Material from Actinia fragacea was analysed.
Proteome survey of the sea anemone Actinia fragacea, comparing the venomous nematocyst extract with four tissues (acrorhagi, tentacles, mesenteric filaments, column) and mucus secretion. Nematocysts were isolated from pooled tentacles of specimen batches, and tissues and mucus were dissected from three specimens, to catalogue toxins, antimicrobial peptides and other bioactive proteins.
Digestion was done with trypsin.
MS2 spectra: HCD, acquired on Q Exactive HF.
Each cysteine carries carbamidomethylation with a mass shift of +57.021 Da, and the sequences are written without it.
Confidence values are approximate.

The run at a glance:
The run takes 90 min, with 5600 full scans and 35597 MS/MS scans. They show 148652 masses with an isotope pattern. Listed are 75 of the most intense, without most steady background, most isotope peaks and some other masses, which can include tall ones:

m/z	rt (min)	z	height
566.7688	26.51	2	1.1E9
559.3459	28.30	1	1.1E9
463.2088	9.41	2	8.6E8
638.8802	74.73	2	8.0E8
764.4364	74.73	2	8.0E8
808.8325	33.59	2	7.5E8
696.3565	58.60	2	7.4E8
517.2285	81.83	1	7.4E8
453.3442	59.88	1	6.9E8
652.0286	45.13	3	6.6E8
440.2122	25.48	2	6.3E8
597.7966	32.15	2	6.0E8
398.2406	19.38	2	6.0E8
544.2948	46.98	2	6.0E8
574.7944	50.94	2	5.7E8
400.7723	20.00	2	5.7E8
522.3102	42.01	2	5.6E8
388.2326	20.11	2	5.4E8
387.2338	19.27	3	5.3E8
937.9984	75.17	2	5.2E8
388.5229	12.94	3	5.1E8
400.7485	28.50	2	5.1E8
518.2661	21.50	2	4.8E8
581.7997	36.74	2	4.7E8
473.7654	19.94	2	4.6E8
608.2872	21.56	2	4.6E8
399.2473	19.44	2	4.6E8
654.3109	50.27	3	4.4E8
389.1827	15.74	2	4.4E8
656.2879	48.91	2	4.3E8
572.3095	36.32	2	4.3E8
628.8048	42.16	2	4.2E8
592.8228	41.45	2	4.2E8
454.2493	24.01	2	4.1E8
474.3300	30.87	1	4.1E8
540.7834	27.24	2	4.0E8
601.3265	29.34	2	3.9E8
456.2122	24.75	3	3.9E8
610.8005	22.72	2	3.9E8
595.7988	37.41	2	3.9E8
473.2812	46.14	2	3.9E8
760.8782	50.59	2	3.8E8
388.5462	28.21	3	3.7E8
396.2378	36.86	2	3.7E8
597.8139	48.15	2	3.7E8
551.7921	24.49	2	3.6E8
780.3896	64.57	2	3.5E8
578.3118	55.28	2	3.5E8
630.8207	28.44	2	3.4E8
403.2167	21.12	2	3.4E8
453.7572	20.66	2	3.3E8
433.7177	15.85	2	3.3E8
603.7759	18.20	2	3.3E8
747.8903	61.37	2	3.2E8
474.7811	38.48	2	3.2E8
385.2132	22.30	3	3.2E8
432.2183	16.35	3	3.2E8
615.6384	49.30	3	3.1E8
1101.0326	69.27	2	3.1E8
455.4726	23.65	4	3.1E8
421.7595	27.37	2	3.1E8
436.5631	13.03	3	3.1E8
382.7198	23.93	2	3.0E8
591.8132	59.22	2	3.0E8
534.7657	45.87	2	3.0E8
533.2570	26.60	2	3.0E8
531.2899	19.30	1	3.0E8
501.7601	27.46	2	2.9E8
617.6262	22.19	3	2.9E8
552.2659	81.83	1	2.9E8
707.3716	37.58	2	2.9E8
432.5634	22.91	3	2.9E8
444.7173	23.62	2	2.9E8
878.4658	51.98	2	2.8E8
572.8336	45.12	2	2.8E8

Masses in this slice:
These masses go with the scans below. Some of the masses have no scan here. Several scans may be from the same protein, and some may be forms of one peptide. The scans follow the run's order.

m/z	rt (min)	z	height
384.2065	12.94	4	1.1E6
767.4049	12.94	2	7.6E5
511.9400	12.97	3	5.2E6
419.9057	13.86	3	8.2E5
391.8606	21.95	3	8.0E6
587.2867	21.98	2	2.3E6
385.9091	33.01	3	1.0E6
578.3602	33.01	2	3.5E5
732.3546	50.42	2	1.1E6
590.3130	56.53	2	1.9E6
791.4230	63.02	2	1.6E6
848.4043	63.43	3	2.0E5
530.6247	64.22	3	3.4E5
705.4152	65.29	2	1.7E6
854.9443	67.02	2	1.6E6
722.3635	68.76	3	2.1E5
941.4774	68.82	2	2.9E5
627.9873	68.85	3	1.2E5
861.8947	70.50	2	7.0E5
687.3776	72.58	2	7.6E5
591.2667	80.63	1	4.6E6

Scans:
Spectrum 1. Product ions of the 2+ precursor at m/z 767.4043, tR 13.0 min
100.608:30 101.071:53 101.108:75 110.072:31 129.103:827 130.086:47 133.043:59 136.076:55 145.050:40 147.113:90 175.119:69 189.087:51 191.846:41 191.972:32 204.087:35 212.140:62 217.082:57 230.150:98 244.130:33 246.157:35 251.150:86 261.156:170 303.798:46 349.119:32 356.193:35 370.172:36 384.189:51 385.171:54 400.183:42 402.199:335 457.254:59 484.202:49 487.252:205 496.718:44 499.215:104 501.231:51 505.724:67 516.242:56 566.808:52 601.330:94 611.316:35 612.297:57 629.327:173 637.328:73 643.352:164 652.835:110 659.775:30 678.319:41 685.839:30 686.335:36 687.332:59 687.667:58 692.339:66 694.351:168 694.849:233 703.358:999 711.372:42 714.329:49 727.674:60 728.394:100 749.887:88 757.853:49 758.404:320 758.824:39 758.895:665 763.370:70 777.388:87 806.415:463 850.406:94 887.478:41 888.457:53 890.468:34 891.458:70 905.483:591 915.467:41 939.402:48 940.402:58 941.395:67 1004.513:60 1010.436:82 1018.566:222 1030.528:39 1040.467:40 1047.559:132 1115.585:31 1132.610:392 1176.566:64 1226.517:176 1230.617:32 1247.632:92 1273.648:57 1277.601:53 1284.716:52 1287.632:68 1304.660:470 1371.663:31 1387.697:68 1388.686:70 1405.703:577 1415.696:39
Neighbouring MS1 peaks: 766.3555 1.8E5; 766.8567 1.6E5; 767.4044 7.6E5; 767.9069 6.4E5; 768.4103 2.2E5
Fragment annotation: {"703.358": "y12++", "129.103": "y1-H2O", "758.895": "p-NH3++", "905.483": "y7", "1405.703": "y12", "1304.660": "y11", "806.415": "y6", "1132.610": "y9", "402.199": "b4", "758.404": "p-H2O++", "694.849": "y12-NH3++", "1018.566": "y8", "487.252": "y4", "629.327": "b6", "261.156": "y2", "694.351": "b12++", "643.352": "y5", "1047.559": "b9", "652.835": "y11++", "499.215": "b5-NH3", "728.394": "b7", "230.150": "b2", "601.330": "a6", "1247.632": "y10", "147.113": "y1", "101.108": "a1", "637.328": "b11++", "891.458": "b8", "1388.686": "y12-NH3", "1387.697": "b12", "1287.632": "y11-NH3", "212.140": "b2-H2O", "1273.648": "b11", "612.297": "b6-NH3", "516.242": "b5", "136.076": "immonium Y", "385.171": "b4-NH3", "888.457": "y7-NH3", "566.808": "y9++", "384.189": "b4-H2O", "130.086": "y1-NH3", "400.183": "int. GDNI", "711.372": "b7-NH3", "887.478": "y7-H2O", "1030.528": "b9-NH3", "686.335": "b12-NH3++ 13C", "611.316": "b6-H2O", "244.130": "y2-NH3", "1230.617": "y10-NH3", "1115.585": "y9-NH3", "685.839": "b12-NH3++"}
Best hit: KTGDNIVYRPENK
Certainty: high, 99%

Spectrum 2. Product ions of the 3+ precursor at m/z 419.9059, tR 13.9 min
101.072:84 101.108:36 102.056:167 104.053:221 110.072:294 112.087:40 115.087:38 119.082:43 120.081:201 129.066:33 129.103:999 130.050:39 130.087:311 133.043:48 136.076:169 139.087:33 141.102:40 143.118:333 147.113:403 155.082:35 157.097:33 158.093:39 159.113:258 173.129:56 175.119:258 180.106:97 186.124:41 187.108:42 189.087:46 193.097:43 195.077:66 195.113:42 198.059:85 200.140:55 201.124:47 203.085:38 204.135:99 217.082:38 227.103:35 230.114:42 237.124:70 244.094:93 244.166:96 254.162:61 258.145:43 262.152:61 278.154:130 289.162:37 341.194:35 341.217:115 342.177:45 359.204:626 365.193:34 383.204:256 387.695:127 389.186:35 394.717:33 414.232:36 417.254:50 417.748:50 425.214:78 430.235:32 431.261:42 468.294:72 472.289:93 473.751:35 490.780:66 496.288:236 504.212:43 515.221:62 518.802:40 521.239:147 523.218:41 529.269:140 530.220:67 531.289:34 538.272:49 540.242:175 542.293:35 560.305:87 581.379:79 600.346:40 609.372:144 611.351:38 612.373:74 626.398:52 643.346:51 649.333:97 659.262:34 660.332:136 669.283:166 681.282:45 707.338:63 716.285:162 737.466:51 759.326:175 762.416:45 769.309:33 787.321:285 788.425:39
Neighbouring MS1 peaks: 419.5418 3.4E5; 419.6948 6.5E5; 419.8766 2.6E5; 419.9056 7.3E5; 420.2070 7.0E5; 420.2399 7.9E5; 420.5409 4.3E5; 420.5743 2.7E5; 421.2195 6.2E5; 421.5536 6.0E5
Fragment annotation: {"129.103": "y1-H2O", "147.113": "y1", "130.087": "y1-NH3", "383.204": "b3", "496.288": "b4", "104.053": "immonium M", "102.056": "immonium E", "521.239": "y4", "609.372": "b5", "278.154": "y2", "649.333": "y5", "581.379": "a5", "468.294": "a4", "490.780": "b8++", "254.162": "b2", "737.466": "b6", "417.254": "b7-H2O++", "417.748": "b7-NH3++", "762.416": "y6", "504.212": "y4-NH3", "112.087": "immonium R-NH3", "101.108": "immonium K", "414.232": "p-NH3+++", "542.293": "y9-H2O++", "389.186": "y3-H2O", "365.193": "b3-H2O"}
Best hit: RPEILKNEMK
Certainty: high, 99%
Probable second peptide in the scan: ERDEEGALPSR (3+, m/z 420.21): y1 175.119, y2 262.152, y3 359.204, y4 472.289, b4 530.220, y6 600.346, b5 659.262, b6 716.285, b7 787.321

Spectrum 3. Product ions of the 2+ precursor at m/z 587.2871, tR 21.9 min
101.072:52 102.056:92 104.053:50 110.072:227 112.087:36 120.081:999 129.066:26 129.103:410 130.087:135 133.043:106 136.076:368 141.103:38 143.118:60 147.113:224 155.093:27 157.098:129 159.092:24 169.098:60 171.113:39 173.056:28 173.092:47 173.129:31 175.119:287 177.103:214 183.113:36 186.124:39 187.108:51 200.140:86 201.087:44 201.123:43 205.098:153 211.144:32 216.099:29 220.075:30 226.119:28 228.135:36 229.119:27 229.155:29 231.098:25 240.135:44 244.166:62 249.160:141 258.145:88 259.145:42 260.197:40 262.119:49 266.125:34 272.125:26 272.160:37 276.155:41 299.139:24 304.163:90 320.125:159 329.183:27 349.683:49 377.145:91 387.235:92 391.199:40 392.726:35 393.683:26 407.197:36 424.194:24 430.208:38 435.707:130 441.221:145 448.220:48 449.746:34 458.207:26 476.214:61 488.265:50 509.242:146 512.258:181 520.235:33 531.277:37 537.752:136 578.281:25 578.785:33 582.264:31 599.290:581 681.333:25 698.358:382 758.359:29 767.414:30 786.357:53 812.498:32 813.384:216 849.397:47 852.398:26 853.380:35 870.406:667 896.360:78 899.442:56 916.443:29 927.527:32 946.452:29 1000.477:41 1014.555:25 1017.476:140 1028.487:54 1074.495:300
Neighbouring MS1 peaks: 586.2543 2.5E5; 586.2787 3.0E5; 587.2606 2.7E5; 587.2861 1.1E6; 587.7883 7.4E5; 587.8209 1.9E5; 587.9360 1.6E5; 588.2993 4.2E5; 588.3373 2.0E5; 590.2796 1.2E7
Fragment annotation: {"120.081": "immonium F", "870.406": "b9", "599.290": "y5", "129.103": "a2", "698.358": "y6", "1074.495": "y10", "175.119": "y1", "110.072": "immonium H", "813.384": "y7", "177.103": "int. GF-CO", "512.258": "y4", "320.125": "int. FGD", "205.098": "int. GF", "509.242": "y9++", "441.221": "y3", "1017.476": "y9", "537.752": "y10++", "435.707": "b9++", "157.098": "b2", "102.056": "immonium E", "377.145": "int. GFGD", "304.163": "b3", "258.145": "int. VSA", "476.214": "b5", "169.098": "int. VS-H2O", "187.108": "int. VS", "349.683": "y6++", "262.119": "int. GFG", "448.220": "a5", "240.135": "int. VSA-H2O", "112.087": "immonium R-NH3", "407.197": "y7++", "853.380": "y8-NH3", "578.785": "p-H2O++ 13C", "582.264": "y5-NH3", "173.056": "int. GD", "852.398": "b9-H2O", "458.207": "b5-H2O", "272.125": "int. GDV", "681.333": "y6-NH3", "578.281": "p-H2O++", "424.194": "y3-NH3"}
Best hit: VGFGDVSAHER
Certainty: high, 99%

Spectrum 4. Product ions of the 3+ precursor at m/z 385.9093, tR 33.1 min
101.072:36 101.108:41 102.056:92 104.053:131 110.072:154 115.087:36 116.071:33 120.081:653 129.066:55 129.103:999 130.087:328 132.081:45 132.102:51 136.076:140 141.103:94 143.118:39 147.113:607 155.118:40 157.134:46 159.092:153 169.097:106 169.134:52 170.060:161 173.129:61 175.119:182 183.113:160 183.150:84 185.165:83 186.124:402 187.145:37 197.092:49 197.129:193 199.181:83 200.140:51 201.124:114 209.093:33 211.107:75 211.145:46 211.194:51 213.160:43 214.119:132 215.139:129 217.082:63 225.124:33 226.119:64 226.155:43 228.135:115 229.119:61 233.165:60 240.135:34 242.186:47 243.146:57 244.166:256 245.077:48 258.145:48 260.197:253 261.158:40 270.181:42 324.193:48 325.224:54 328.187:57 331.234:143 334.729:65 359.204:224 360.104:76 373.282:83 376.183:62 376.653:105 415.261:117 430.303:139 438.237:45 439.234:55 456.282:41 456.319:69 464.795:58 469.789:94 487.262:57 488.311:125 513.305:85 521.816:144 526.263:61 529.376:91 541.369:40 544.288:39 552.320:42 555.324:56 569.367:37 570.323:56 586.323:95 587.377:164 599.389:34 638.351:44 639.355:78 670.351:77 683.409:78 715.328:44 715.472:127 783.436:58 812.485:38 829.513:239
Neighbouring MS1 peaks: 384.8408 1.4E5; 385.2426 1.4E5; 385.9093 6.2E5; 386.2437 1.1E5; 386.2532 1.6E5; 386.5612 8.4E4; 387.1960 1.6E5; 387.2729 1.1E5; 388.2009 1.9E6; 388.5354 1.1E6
Fragment annotation: {"129.103": "y1-H2O", "147.113": "y1", "130.087": "y1-NH3", "260.197": "y2", "829.513": "y7", "587.377": "y5", "521.816": "y9++", "715.472": "y6", "488.311": "y4", "415.261": "y7++", "228.135": "b2", "513.305": "y9-NH3++", "373.282": "y3", "211.107": "b2-NH3", "464.795": "y8++", "783.436": "b7", "328.187": "int. VDL", "200.140": "a2", "242.186": "y2-H2O", "552.320": "b5-NH3", "456.282": "y8-NH3++", "101.108": "immonium K", "812.485": "y7-NH3", "187.145": "y3++", "569.367": "y5-H2O"}
Best hit: INVNKVDLLK
Certainty: high, 99%

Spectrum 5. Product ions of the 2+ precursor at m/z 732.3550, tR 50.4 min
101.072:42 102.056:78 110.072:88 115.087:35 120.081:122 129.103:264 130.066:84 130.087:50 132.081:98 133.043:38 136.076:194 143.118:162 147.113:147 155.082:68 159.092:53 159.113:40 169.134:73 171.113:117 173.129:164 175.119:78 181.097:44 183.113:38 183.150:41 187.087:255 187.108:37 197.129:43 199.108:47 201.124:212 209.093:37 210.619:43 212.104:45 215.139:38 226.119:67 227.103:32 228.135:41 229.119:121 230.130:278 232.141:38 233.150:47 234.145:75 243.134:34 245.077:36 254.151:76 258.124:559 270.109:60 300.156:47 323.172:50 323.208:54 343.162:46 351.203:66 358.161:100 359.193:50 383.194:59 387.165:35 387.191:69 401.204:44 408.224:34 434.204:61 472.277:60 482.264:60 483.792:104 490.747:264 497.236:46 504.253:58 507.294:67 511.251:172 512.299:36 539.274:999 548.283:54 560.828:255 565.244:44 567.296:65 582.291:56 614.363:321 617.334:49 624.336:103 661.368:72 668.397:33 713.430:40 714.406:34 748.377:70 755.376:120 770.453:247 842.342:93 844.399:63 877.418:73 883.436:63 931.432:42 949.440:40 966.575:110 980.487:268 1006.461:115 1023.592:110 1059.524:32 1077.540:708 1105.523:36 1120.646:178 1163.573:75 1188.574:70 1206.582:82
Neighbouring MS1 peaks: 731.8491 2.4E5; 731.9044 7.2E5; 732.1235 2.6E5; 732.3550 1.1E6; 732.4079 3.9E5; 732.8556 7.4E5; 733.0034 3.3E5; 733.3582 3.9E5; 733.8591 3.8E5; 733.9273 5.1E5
Fragment annotation: {"539.274": "y10++", "1077.540": "y10", "258.124": "b2", "230.130": "a2", "980.487": "y9", "129.103": "y1-H2O", "490.747": "y9++", "136.076": "immonium Y", "511.251": "y5", "143.118": "int. IG-CO", "147.113": "y1", "755.376": "y7", "171.113": "int. IG", "624.336": "y6", "1206.582": "y11", "102.056": "immonium E", "234.145": "y2", "1188.574": "y11-H2O", "226.119": "int. PQ", "567.296": "int. PPQMI", "883.436": "y8", "159.092": "immonium W", "323.172": "int. PPQ", "130.087": "y1-NH3", "199.108": "int. EP-CO", "101.072": "immonium Q", "228.135": "int. IGG", "209.093": "int. EP-H2O", "387.165": "b3", "227.103": "int. EP", "1059.524": "y10-H2O"}
Best hit: AWEPPQMIGGYSK
Certainty: high, 99%

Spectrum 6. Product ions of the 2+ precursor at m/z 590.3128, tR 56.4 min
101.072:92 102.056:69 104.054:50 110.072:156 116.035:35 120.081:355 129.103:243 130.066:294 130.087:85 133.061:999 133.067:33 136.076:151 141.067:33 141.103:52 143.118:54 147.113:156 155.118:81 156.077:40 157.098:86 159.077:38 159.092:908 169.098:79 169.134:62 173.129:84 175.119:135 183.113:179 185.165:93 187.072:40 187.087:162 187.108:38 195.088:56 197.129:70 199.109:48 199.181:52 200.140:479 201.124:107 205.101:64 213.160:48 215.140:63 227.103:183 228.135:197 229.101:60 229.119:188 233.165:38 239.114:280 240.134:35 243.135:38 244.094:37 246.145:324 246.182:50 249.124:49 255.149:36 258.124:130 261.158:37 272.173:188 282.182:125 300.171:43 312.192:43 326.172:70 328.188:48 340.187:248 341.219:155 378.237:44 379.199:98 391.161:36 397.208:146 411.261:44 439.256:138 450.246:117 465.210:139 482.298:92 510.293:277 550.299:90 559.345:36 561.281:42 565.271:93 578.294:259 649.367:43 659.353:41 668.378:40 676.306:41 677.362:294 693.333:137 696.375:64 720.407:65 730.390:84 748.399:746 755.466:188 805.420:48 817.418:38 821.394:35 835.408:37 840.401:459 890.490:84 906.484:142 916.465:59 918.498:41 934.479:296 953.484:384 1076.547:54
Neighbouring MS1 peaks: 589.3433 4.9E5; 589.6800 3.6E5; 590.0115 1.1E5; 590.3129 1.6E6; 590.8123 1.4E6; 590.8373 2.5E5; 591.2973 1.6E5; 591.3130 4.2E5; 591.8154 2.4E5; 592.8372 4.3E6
Fragment annotation: no ion series assigned
Best hit: unassigned
Seems to contain ions of: NLLFQDFQR (2+, m/z 590.81): y1 175.119, b2 228.135, b3 341.219, y3 450.246, y4 565.271, y5 693.333, y6 840.401, y7 953.484

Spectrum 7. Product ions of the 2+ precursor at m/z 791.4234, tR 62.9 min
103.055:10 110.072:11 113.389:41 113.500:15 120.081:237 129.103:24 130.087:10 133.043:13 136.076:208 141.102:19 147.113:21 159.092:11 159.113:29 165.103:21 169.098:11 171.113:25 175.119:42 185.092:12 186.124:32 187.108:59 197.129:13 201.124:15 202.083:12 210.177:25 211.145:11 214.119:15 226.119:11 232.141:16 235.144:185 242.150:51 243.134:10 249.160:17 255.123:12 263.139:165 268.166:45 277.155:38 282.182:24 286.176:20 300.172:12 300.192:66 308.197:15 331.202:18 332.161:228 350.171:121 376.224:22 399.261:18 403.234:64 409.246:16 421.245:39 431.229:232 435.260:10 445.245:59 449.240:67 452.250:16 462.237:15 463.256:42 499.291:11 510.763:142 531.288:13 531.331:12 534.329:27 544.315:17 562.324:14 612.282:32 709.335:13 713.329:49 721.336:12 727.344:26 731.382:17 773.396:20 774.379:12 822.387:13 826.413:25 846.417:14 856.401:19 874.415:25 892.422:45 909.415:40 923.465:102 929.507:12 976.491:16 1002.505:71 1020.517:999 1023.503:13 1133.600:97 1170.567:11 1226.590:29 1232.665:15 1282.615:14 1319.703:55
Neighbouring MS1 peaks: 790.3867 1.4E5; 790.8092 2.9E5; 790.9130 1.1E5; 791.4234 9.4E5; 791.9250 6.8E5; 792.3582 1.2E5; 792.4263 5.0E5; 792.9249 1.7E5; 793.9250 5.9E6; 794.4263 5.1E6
Fragment annotation: {"1020.517": "y9", "120.081": "immonium F", "431.229": "b4-H2O", "332.161": "b3-H2O", "136.076": "immonium Y", "235.144": "a2", "263.139": "b2", "510.763": "y9++", "350.171": "b3", "923.465": "y8", "1133.600": "y10", "1002.505": "y9-H2O", "449.240": "b4", "300.192": "int. SVI", "187.108": "int. VS", "1319.703": "y12", "713.329": "y6", "268.166": "int. VSV-H2O", "421.245": "a4", "277.155": "y2-NH3", "612.282": "y5", "159.113": "int. VS-CO", "534.329": "a5", "826.413": "y7", "129.103": "y1-H2O", "282.182": "int. SVI-H2O", "147.113": "y1", "286.176": "int. VSV", "399.261": "int. VSVI", "544.315": "b5-H2O", "452.250": "y4", "409.246": "int. PPLT", "1232.665": "y11", "308.197": "int. IPP", "462.237": "y8++", "562.324": "b5", "133.043": "immonium C(cam)", "211.145": "int. IP", "169.098": "int. VS-H2O", "130.087": "y1-NH3"}
Best hit: YVSVIPPLTCGTFK
Certainty: high, 99%

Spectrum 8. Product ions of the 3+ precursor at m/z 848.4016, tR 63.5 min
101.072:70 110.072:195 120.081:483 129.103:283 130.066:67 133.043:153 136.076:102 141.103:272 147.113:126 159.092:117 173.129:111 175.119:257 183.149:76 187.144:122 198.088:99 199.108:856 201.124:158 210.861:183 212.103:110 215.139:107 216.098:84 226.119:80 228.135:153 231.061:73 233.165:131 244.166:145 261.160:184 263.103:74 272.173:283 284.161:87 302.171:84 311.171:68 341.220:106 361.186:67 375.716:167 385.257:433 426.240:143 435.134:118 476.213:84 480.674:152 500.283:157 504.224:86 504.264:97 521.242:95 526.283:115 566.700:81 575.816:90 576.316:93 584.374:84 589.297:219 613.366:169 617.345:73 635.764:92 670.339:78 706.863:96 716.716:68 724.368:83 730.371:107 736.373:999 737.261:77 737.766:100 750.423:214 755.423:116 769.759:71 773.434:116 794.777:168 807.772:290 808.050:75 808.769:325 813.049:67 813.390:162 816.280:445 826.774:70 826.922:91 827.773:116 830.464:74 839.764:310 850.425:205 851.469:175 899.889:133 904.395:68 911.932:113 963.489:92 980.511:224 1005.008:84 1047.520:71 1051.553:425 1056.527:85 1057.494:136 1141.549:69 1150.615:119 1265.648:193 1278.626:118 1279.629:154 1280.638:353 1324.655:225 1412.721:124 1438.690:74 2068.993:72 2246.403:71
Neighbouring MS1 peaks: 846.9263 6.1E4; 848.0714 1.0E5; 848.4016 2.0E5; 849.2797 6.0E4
Fragment annotation: no ion series assigned
Best hit: no peptide assigned

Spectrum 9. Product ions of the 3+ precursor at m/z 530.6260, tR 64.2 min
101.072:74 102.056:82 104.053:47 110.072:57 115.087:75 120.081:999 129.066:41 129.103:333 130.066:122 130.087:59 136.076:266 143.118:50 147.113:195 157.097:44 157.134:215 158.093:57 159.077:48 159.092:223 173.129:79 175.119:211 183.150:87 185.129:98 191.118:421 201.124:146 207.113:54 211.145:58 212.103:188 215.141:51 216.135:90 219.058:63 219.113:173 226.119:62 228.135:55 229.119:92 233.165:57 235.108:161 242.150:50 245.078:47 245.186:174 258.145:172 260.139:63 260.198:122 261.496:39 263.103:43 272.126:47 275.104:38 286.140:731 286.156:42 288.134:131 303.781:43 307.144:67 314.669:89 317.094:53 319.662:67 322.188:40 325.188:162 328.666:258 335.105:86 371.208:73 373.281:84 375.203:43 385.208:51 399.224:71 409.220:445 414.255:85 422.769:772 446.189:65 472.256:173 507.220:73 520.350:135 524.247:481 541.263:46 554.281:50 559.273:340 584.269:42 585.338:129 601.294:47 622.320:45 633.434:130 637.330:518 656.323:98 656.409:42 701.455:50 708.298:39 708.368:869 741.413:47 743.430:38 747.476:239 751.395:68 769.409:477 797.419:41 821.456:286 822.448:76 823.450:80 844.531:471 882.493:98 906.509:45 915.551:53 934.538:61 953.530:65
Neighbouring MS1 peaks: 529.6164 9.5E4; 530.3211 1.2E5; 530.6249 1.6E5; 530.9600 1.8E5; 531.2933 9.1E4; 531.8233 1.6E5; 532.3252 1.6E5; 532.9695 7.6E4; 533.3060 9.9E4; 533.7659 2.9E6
Fragment annotation: {"120.081": "immonium F", "708.368": "y6", "637.330": "y5", "524.247": "y4", "769.409": "b7", "409.220": "y3", "559.273": "b5", "821.456": "y7", "328.666": "b6++", "175.119": "y1", "656.323": "b6", "882.493": "b8", "216.135": "b2", "507.220": "y4-NH3", "751.395": "b7-H2O", "319.662": "b6-H2O++", "953.530": "b9", "446.189": "b4", "934.538": "y8", "158.093": "y1-NH3", "385.208": "b7++", "741.413": "a7", "541.263": "b5-H2O", "322.188": "y2"}
Best hit: SKN[Deamidated]DLPLIAIDSFR
Certainty: high, 98%

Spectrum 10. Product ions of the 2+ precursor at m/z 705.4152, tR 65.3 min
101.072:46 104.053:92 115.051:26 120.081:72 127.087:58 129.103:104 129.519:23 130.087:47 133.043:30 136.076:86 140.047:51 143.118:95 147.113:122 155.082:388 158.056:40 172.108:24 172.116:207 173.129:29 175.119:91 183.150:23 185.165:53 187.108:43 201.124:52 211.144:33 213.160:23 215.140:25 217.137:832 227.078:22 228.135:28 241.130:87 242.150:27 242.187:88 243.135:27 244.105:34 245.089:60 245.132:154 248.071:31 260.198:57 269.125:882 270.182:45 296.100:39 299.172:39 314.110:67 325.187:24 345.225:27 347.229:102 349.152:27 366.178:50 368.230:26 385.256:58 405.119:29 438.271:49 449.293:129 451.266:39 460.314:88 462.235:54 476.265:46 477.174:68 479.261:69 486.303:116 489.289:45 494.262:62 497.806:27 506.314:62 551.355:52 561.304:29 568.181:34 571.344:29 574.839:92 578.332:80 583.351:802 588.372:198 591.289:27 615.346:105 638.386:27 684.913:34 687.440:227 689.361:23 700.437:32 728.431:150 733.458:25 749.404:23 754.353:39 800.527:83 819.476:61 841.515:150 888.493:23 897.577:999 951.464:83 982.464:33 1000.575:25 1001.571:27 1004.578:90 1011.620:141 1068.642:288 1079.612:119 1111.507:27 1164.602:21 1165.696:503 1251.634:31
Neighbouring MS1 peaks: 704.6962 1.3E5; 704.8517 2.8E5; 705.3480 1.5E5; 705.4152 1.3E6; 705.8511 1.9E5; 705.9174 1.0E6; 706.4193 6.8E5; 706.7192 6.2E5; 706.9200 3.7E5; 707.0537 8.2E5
Fragment annotation: {"897.577": "y8", "269.125": "int. PGN", "217.137": "a2", "583.351": "y11++", "1165.696": "y11", "155.082": "int. PG", "1068.642": "y10", "687.440": "y6", "588.372": "y5", "245.132": "b2", "1011.620": "y9", "449.293": "y8++", "147.113": "y1", "129.103": "y1-H2O", "347.229": "y3", "104.053": "immonium M", "574.839": "y11-NH3++", "460.314": "y4", "242.187": "y2-H2O", "800.527": "y7", "578.332": "int. PGNPLV", "479.261": "int. PGNPL", "506.314": "y9++", "127.087": "int. PG-CO", "260.198": "y2", "185.165": "int. LV-CO", "551.355": "int. PLVQL", "201.124": "int. LS", "366.178": "int. PGNP", "438.271": "int. PLVQ", "130.087": "y1-NH3", "101.072": "immonium Q", "211.144": "int. IP", "173.129": "int. LS-CO", "571.344": "y5-NH3", "228.135": "int. VQ", "638.386": "int. PLVQLS", "242.150": "int. QL", "497.806": "y9-NH3++", "325.187": "int. NPL", "183.150": "int. IP-CO", "213.160": "int. LV"}
Best hit: MIPGNPLVQLSLK
Certainty: high, 99%

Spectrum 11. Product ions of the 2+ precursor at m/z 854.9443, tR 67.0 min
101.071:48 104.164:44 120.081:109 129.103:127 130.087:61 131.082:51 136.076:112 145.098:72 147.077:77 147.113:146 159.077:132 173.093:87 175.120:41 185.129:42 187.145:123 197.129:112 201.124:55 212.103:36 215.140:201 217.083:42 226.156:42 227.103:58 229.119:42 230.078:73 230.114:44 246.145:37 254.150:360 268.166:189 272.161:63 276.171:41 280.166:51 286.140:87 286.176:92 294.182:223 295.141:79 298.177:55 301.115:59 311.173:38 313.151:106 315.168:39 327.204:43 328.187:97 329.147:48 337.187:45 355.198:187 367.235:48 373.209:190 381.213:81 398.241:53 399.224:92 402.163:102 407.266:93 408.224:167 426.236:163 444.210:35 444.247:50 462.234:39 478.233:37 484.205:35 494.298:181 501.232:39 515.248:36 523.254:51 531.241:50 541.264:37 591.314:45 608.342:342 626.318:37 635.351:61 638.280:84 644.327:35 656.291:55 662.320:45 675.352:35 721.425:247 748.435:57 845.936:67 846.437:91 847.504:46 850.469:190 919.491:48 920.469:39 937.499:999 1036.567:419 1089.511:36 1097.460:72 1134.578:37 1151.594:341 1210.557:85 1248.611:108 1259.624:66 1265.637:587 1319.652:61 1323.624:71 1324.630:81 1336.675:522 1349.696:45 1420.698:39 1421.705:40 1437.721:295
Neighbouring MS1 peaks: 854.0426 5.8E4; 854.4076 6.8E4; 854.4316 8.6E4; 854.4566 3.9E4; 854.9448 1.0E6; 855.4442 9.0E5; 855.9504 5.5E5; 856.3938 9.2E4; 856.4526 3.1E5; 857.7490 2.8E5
Fragment annotation: {"937.499": "y8", "1265.637": "y11", "1336.675": "y12", "1036.567": "y9", "254.150": "b3-H2O", "608.342": "y5", "1151.594": "y10", "1437.721": "y13", "721.425": "y6", "294.182": "y2", "215.140": "int. TL", "373.209": "b4", "850.469": "y7", "268.166": "int. LTA-H2O", "355.198": "b4-H2O", "494.298": "y4", "426.236": "b5-H2O", "147.113": "y1", "159.077": "b2", "129.103": "y1-H2O", "187.145": "int. TL-CO", "197.129": "int. TL-H2O", "120.081": "immonium F", "1248.611": "y11-NH3", "402.163": "int. TAND", "407.266": "y3", "286.176": "int. LTA", "846.437": "p-NH3++", "173.093": "int. TA", "230.078": "int. ND", "145.098": "int. TA-CO", "845.936": "p-H2O++", "272.161": "b3", "130.087": "y1-NH3", "1319.652": "y12-NH3", "301.115": "int. AND", "656.291": "b7-NH3", "201.124": "int. SL", "131.082": "a2", "444.247": "b5", "329.147": "int. NDV", "919.491": "y8-H2O", "591.314": "y5-NH3", "217.083": "int. SE", "276.171": "y2-H2O", "1421.705": "y13-NH3 13C", "920.469": "y8-NH3", "1420.698": "y13-NH3", "462.234": "int. NSLF", "315.168": "int. INS", "1134.578": "y10-NH3", "541.264": "b6-NH3", "444.210": "int. SEIN"}
Best hit: GTLTANDVSEINSLFK
Certainty: high, 99%

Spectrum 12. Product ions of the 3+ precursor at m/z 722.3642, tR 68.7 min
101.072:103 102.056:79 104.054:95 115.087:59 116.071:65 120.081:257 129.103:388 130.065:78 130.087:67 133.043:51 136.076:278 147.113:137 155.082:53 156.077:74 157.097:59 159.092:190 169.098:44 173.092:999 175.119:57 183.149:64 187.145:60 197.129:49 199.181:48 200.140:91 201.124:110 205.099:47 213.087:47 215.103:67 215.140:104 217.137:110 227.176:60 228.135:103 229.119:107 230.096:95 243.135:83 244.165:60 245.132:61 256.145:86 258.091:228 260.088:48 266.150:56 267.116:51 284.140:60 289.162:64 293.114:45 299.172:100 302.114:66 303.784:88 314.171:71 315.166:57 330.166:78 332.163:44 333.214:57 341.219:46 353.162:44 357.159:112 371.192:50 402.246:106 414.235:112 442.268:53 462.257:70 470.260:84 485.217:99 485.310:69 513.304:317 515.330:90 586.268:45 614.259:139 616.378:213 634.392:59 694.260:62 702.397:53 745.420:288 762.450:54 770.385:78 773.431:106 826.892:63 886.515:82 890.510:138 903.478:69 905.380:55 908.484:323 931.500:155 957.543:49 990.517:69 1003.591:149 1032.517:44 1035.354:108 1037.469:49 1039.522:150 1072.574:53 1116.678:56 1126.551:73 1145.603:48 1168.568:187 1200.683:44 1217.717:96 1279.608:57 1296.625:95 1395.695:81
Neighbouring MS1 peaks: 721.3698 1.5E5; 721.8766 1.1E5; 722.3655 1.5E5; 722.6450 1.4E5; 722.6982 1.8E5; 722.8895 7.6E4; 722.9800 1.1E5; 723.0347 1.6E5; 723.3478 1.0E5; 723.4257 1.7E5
Fragment annotation: {"908.484": "y7", "513.304": "b5", "745.420": "y6", "136.076": "immonium Y", "616.378": "y5", "1168.568": "y9", "1039.522": "y8", "614.259": "int. PCVQE", "414.235": "b4", "357.159": "int. VPC", "402.246": "y3", "101.072": "immonium Q", "485.217": "int. PCVQ", "1296.625": "y10", "104.054": "immonium M", "200.140": "b2", "515.330": "y4", "1395.695": "y11", "102.056": "immonium E", "770.385": "b7", "1126.551": "b10", "314.171": "int. DVV", "485.310": "a5", "289.162": "y2", "826.892": "y13++", "1279.608": "y10-NH3", "315.166": "b3", "442.268": "int. KDVV", "133.043": "immonium C(cam)"}
Best hit: AKDVVPCVQEMYETILRN
Certainty: high, 99%

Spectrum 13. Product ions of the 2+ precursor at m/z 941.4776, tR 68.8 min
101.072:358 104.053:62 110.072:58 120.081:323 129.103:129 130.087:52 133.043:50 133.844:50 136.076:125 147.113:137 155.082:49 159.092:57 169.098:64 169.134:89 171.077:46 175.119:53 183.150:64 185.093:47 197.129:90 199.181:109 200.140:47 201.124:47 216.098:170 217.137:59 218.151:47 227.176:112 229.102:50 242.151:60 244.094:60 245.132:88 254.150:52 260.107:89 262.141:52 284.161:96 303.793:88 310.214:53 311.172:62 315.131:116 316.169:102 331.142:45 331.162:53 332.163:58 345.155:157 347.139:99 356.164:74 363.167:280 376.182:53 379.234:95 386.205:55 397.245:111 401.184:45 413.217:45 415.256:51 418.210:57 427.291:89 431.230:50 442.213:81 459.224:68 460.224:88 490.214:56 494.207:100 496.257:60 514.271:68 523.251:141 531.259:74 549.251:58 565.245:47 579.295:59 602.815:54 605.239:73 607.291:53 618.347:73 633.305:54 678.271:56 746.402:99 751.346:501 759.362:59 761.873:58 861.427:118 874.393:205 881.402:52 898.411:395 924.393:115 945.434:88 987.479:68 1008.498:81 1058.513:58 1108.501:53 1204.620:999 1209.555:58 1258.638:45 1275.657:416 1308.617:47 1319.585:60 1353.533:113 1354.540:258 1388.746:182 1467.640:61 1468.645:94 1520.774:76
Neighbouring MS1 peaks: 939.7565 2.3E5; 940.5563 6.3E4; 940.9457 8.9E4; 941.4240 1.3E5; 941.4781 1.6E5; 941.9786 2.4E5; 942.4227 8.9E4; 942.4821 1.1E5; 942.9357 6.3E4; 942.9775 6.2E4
Fragment annotation: {"1204.620": "y11", "1275.657": "y12", "101.072": "immonium Q", "120.081": "immonium F", "363.167": "b3", "1388.746": "y13", "345.155": "b3-H2O", "147.113": "y1", "129.103": "y1-H2O", "861.427": "y8", "316.169": "int. MLA", "494.207": "b4", "347.139": "int. SQM", "746.402": "y7", "460.224": "int. SQML", "1008.498": "y9", "618.347": "y6", "459.224": "int. PVFD", "104.053": "immonium M", "579.295": "a5", "602.815": "y11++", "607.291": "b5", "130.087": "y1-NH3", "201.124": "y2-NH3", "218.151": "y2", "200.140": "y2-H2O", "1258.638": "y12-NH3"}
Best hit: FSQMLAPVFDQTADIAK
Certainty: high, 99%

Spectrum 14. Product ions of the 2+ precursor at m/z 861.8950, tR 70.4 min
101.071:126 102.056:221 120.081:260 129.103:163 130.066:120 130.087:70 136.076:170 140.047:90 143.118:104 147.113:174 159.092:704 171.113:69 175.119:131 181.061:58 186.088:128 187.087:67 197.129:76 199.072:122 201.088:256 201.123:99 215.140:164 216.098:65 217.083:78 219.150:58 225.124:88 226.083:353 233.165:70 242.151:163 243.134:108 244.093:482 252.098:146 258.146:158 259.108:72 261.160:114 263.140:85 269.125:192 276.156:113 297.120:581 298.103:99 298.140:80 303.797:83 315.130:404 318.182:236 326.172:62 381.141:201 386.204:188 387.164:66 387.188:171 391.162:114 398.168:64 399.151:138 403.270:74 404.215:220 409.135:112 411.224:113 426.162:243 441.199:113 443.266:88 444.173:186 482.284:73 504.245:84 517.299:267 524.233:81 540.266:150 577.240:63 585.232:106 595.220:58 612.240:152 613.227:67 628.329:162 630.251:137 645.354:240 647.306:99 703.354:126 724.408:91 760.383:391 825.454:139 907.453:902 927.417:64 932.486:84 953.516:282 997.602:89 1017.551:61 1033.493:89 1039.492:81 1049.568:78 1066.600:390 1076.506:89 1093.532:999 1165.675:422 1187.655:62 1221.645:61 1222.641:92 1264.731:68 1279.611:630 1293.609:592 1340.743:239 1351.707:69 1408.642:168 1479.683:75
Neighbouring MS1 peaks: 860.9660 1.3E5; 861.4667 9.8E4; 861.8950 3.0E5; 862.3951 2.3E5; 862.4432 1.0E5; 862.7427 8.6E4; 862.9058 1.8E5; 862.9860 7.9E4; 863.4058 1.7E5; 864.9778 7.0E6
Fragment annotation: no ion series assigned
Best hit: no reliable match

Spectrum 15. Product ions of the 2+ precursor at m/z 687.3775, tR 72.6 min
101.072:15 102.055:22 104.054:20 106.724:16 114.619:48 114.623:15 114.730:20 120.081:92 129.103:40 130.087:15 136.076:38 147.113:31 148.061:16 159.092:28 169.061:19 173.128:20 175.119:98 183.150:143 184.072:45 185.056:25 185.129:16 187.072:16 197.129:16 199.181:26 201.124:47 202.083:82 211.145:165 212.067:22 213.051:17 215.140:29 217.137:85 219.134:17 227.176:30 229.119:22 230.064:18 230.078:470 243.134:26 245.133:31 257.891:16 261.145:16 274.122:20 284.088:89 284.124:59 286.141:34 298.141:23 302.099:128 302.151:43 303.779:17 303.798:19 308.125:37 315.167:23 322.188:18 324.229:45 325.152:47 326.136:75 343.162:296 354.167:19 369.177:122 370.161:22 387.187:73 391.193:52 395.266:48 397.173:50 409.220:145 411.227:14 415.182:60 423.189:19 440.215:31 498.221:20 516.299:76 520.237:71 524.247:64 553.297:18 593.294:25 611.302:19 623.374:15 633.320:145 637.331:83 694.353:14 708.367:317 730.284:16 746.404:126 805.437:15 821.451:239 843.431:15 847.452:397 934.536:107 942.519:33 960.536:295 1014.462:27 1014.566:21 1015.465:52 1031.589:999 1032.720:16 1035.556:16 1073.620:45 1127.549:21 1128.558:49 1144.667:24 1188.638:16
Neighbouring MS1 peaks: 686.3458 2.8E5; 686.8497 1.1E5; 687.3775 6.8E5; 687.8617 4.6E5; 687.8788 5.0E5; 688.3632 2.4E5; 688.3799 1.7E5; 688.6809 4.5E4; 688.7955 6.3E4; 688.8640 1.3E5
Relative to scan 9, this peptide measures about 216.12 Da lighter. Recurring here: that scan's y1, y2, y3, y4, y5, y6, y7 and y8. Moved by the same mass: scan 9's b4 to 230.078 (b2 here), b5 to 343.162 (b3 here), b6 to 440.215 (b4 here), b7 to 553.297 (b5 here).
Fragment annotation: {"1031.589": "y9", "230.078": "b2", "708.367": "y6", "343.162": "b3", "821.451": "y7", "211.145": "int. LP", "409.220": "y3", "183.150": "int. LP-CO", "934.536": "y8", "175.119": "y1", "120.081": "immonium F", "637.331": "y5", "202.083": "a2", "516.299": "y9++", "326.136": "b3-NH3", "387.187": "int. AIDS", "524.247": "y4", "395.266": "int. PLIA", "325.152": "b3-H2O", "201.124": "int. DL-CO", "324.229": "int. LPL", "440.215": "b4", "227.176": "int. LI", "199.181": "int. LI-CO", "1144.667": "y10", "315.167": "a3", "212.067": "b2-H2O", "229.119": "int. DL", "1014.566": "y9-NH3", "423.189": "b4-NH3", "553.297": "b5", "322.188": "y2", "213.051": "b2-NH3", "185.129": "int. IA", "623.374": "int. PLIAID", "411.227": "y7++"}
Best hit: NDLPLIAIDSFR
Certainty: high, 99%

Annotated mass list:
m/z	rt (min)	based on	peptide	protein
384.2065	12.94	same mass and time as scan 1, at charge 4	KTGDNIVYRPENK	Endoplasmic reticulum resident protein 44-like (A0A6P8IZQ9)
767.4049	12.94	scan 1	KTGDNIVYRPENK	Endoplasmic reticulum resident protein 44-like (A0A6P8IZQ9)
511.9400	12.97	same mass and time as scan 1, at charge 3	KTGDNIVYRPENK	Endoplasmic reticulum resident protein 44-like (A0A6P8IZQ9)
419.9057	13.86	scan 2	RPEILKNEMK	AP complex subunit beta (A0A6P8HJ22)
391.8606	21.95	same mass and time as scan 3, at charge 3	VGFGDVSAHER	Endoplasmic reticulum resident protein 44-like (A0A6P8IZQ9)
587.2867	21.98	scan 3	VGFGDVSAHER	Endoplasmic reticulum resident protein 44-like (A0A6P8IZQ9)
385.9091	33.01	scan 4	INVNKVDLLK	Uncharacterized protein LOC116299931 (A0A6P8IB86)
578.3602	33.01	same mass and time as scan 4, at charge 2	INVNKVDLLK	Uncharacterized protein LOC116299931 (A0A6P8IB86)
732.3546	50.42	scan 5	AWEPPQMIGGYSK	Uncharacterized protein LOC116299931 (A0A6P8IB86)
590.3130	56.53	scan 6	unknown	-
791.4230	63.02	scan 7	YVSVIPPLTCGTFK	Uncharacterized protein LOC116299931 (A0A6P8IB86)
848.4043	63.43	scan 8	unknown	-
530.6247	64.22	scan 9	SKN[Deamidated]DLPLIAIDSFR	Endoplasmic reticulum resident protein 44-like (A0A6P8IZQ9)
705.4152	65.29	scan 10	MIPGNPLVQLSLK	AP complex subunit beta (A0A6P8HJ22)
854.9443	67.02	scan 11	GTLTANDVSEINSLFK	Metalloendopeptidase (A0A6P8J5J0)
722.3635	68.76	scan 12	AKDVVPCVQEMYETILRN	AP complex subunit beta (A0A6P8HJ22)
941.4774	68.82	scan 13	FSQMLAPVFDQTADIAK	Endoplasmic reticulum resident protein 44-like (A0A6P8IZQ9)
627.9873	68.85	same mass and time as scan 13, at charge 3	FSQMLAPVFDQTADIAK	Endoplasmic reticulum resident protein 44-like (A0A6P8IZQ9)
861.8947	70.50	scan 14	unknown	-
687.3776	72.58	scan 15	NDLPLIAIDSFR	Endoplasmic reticulum resident protein 44-like (A0A6P8IZQ9)
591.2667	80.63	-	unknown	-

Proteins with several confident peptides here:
- Scans 1, 3, 9, 13 and 15: 5 peptides of Endoplasmic reticulum resident protein 44-like (LOC116306711, A0A6P8IZQ9, Actinia tenebrosa). These scans cover residues 56-72, 186-209 and 308-321 of its 430 residues.
- Scans 2, 10 and 12: 3 peptides of AP complex subunit beta (LOC116292641, A0A6P8HJ22, Actinia tenebrosa). These scans cover residues 314-323, 907-919 and 922-939 of its 939 residues.
- Scans 4, 5 and 7: 3 peptides of Uncharacterized protein LOC116299931 (LOC116299931, A0A6P8IB86, Actinia tenebrosa). These scans cover residues 149-162 and 213-235 of its 532 residues.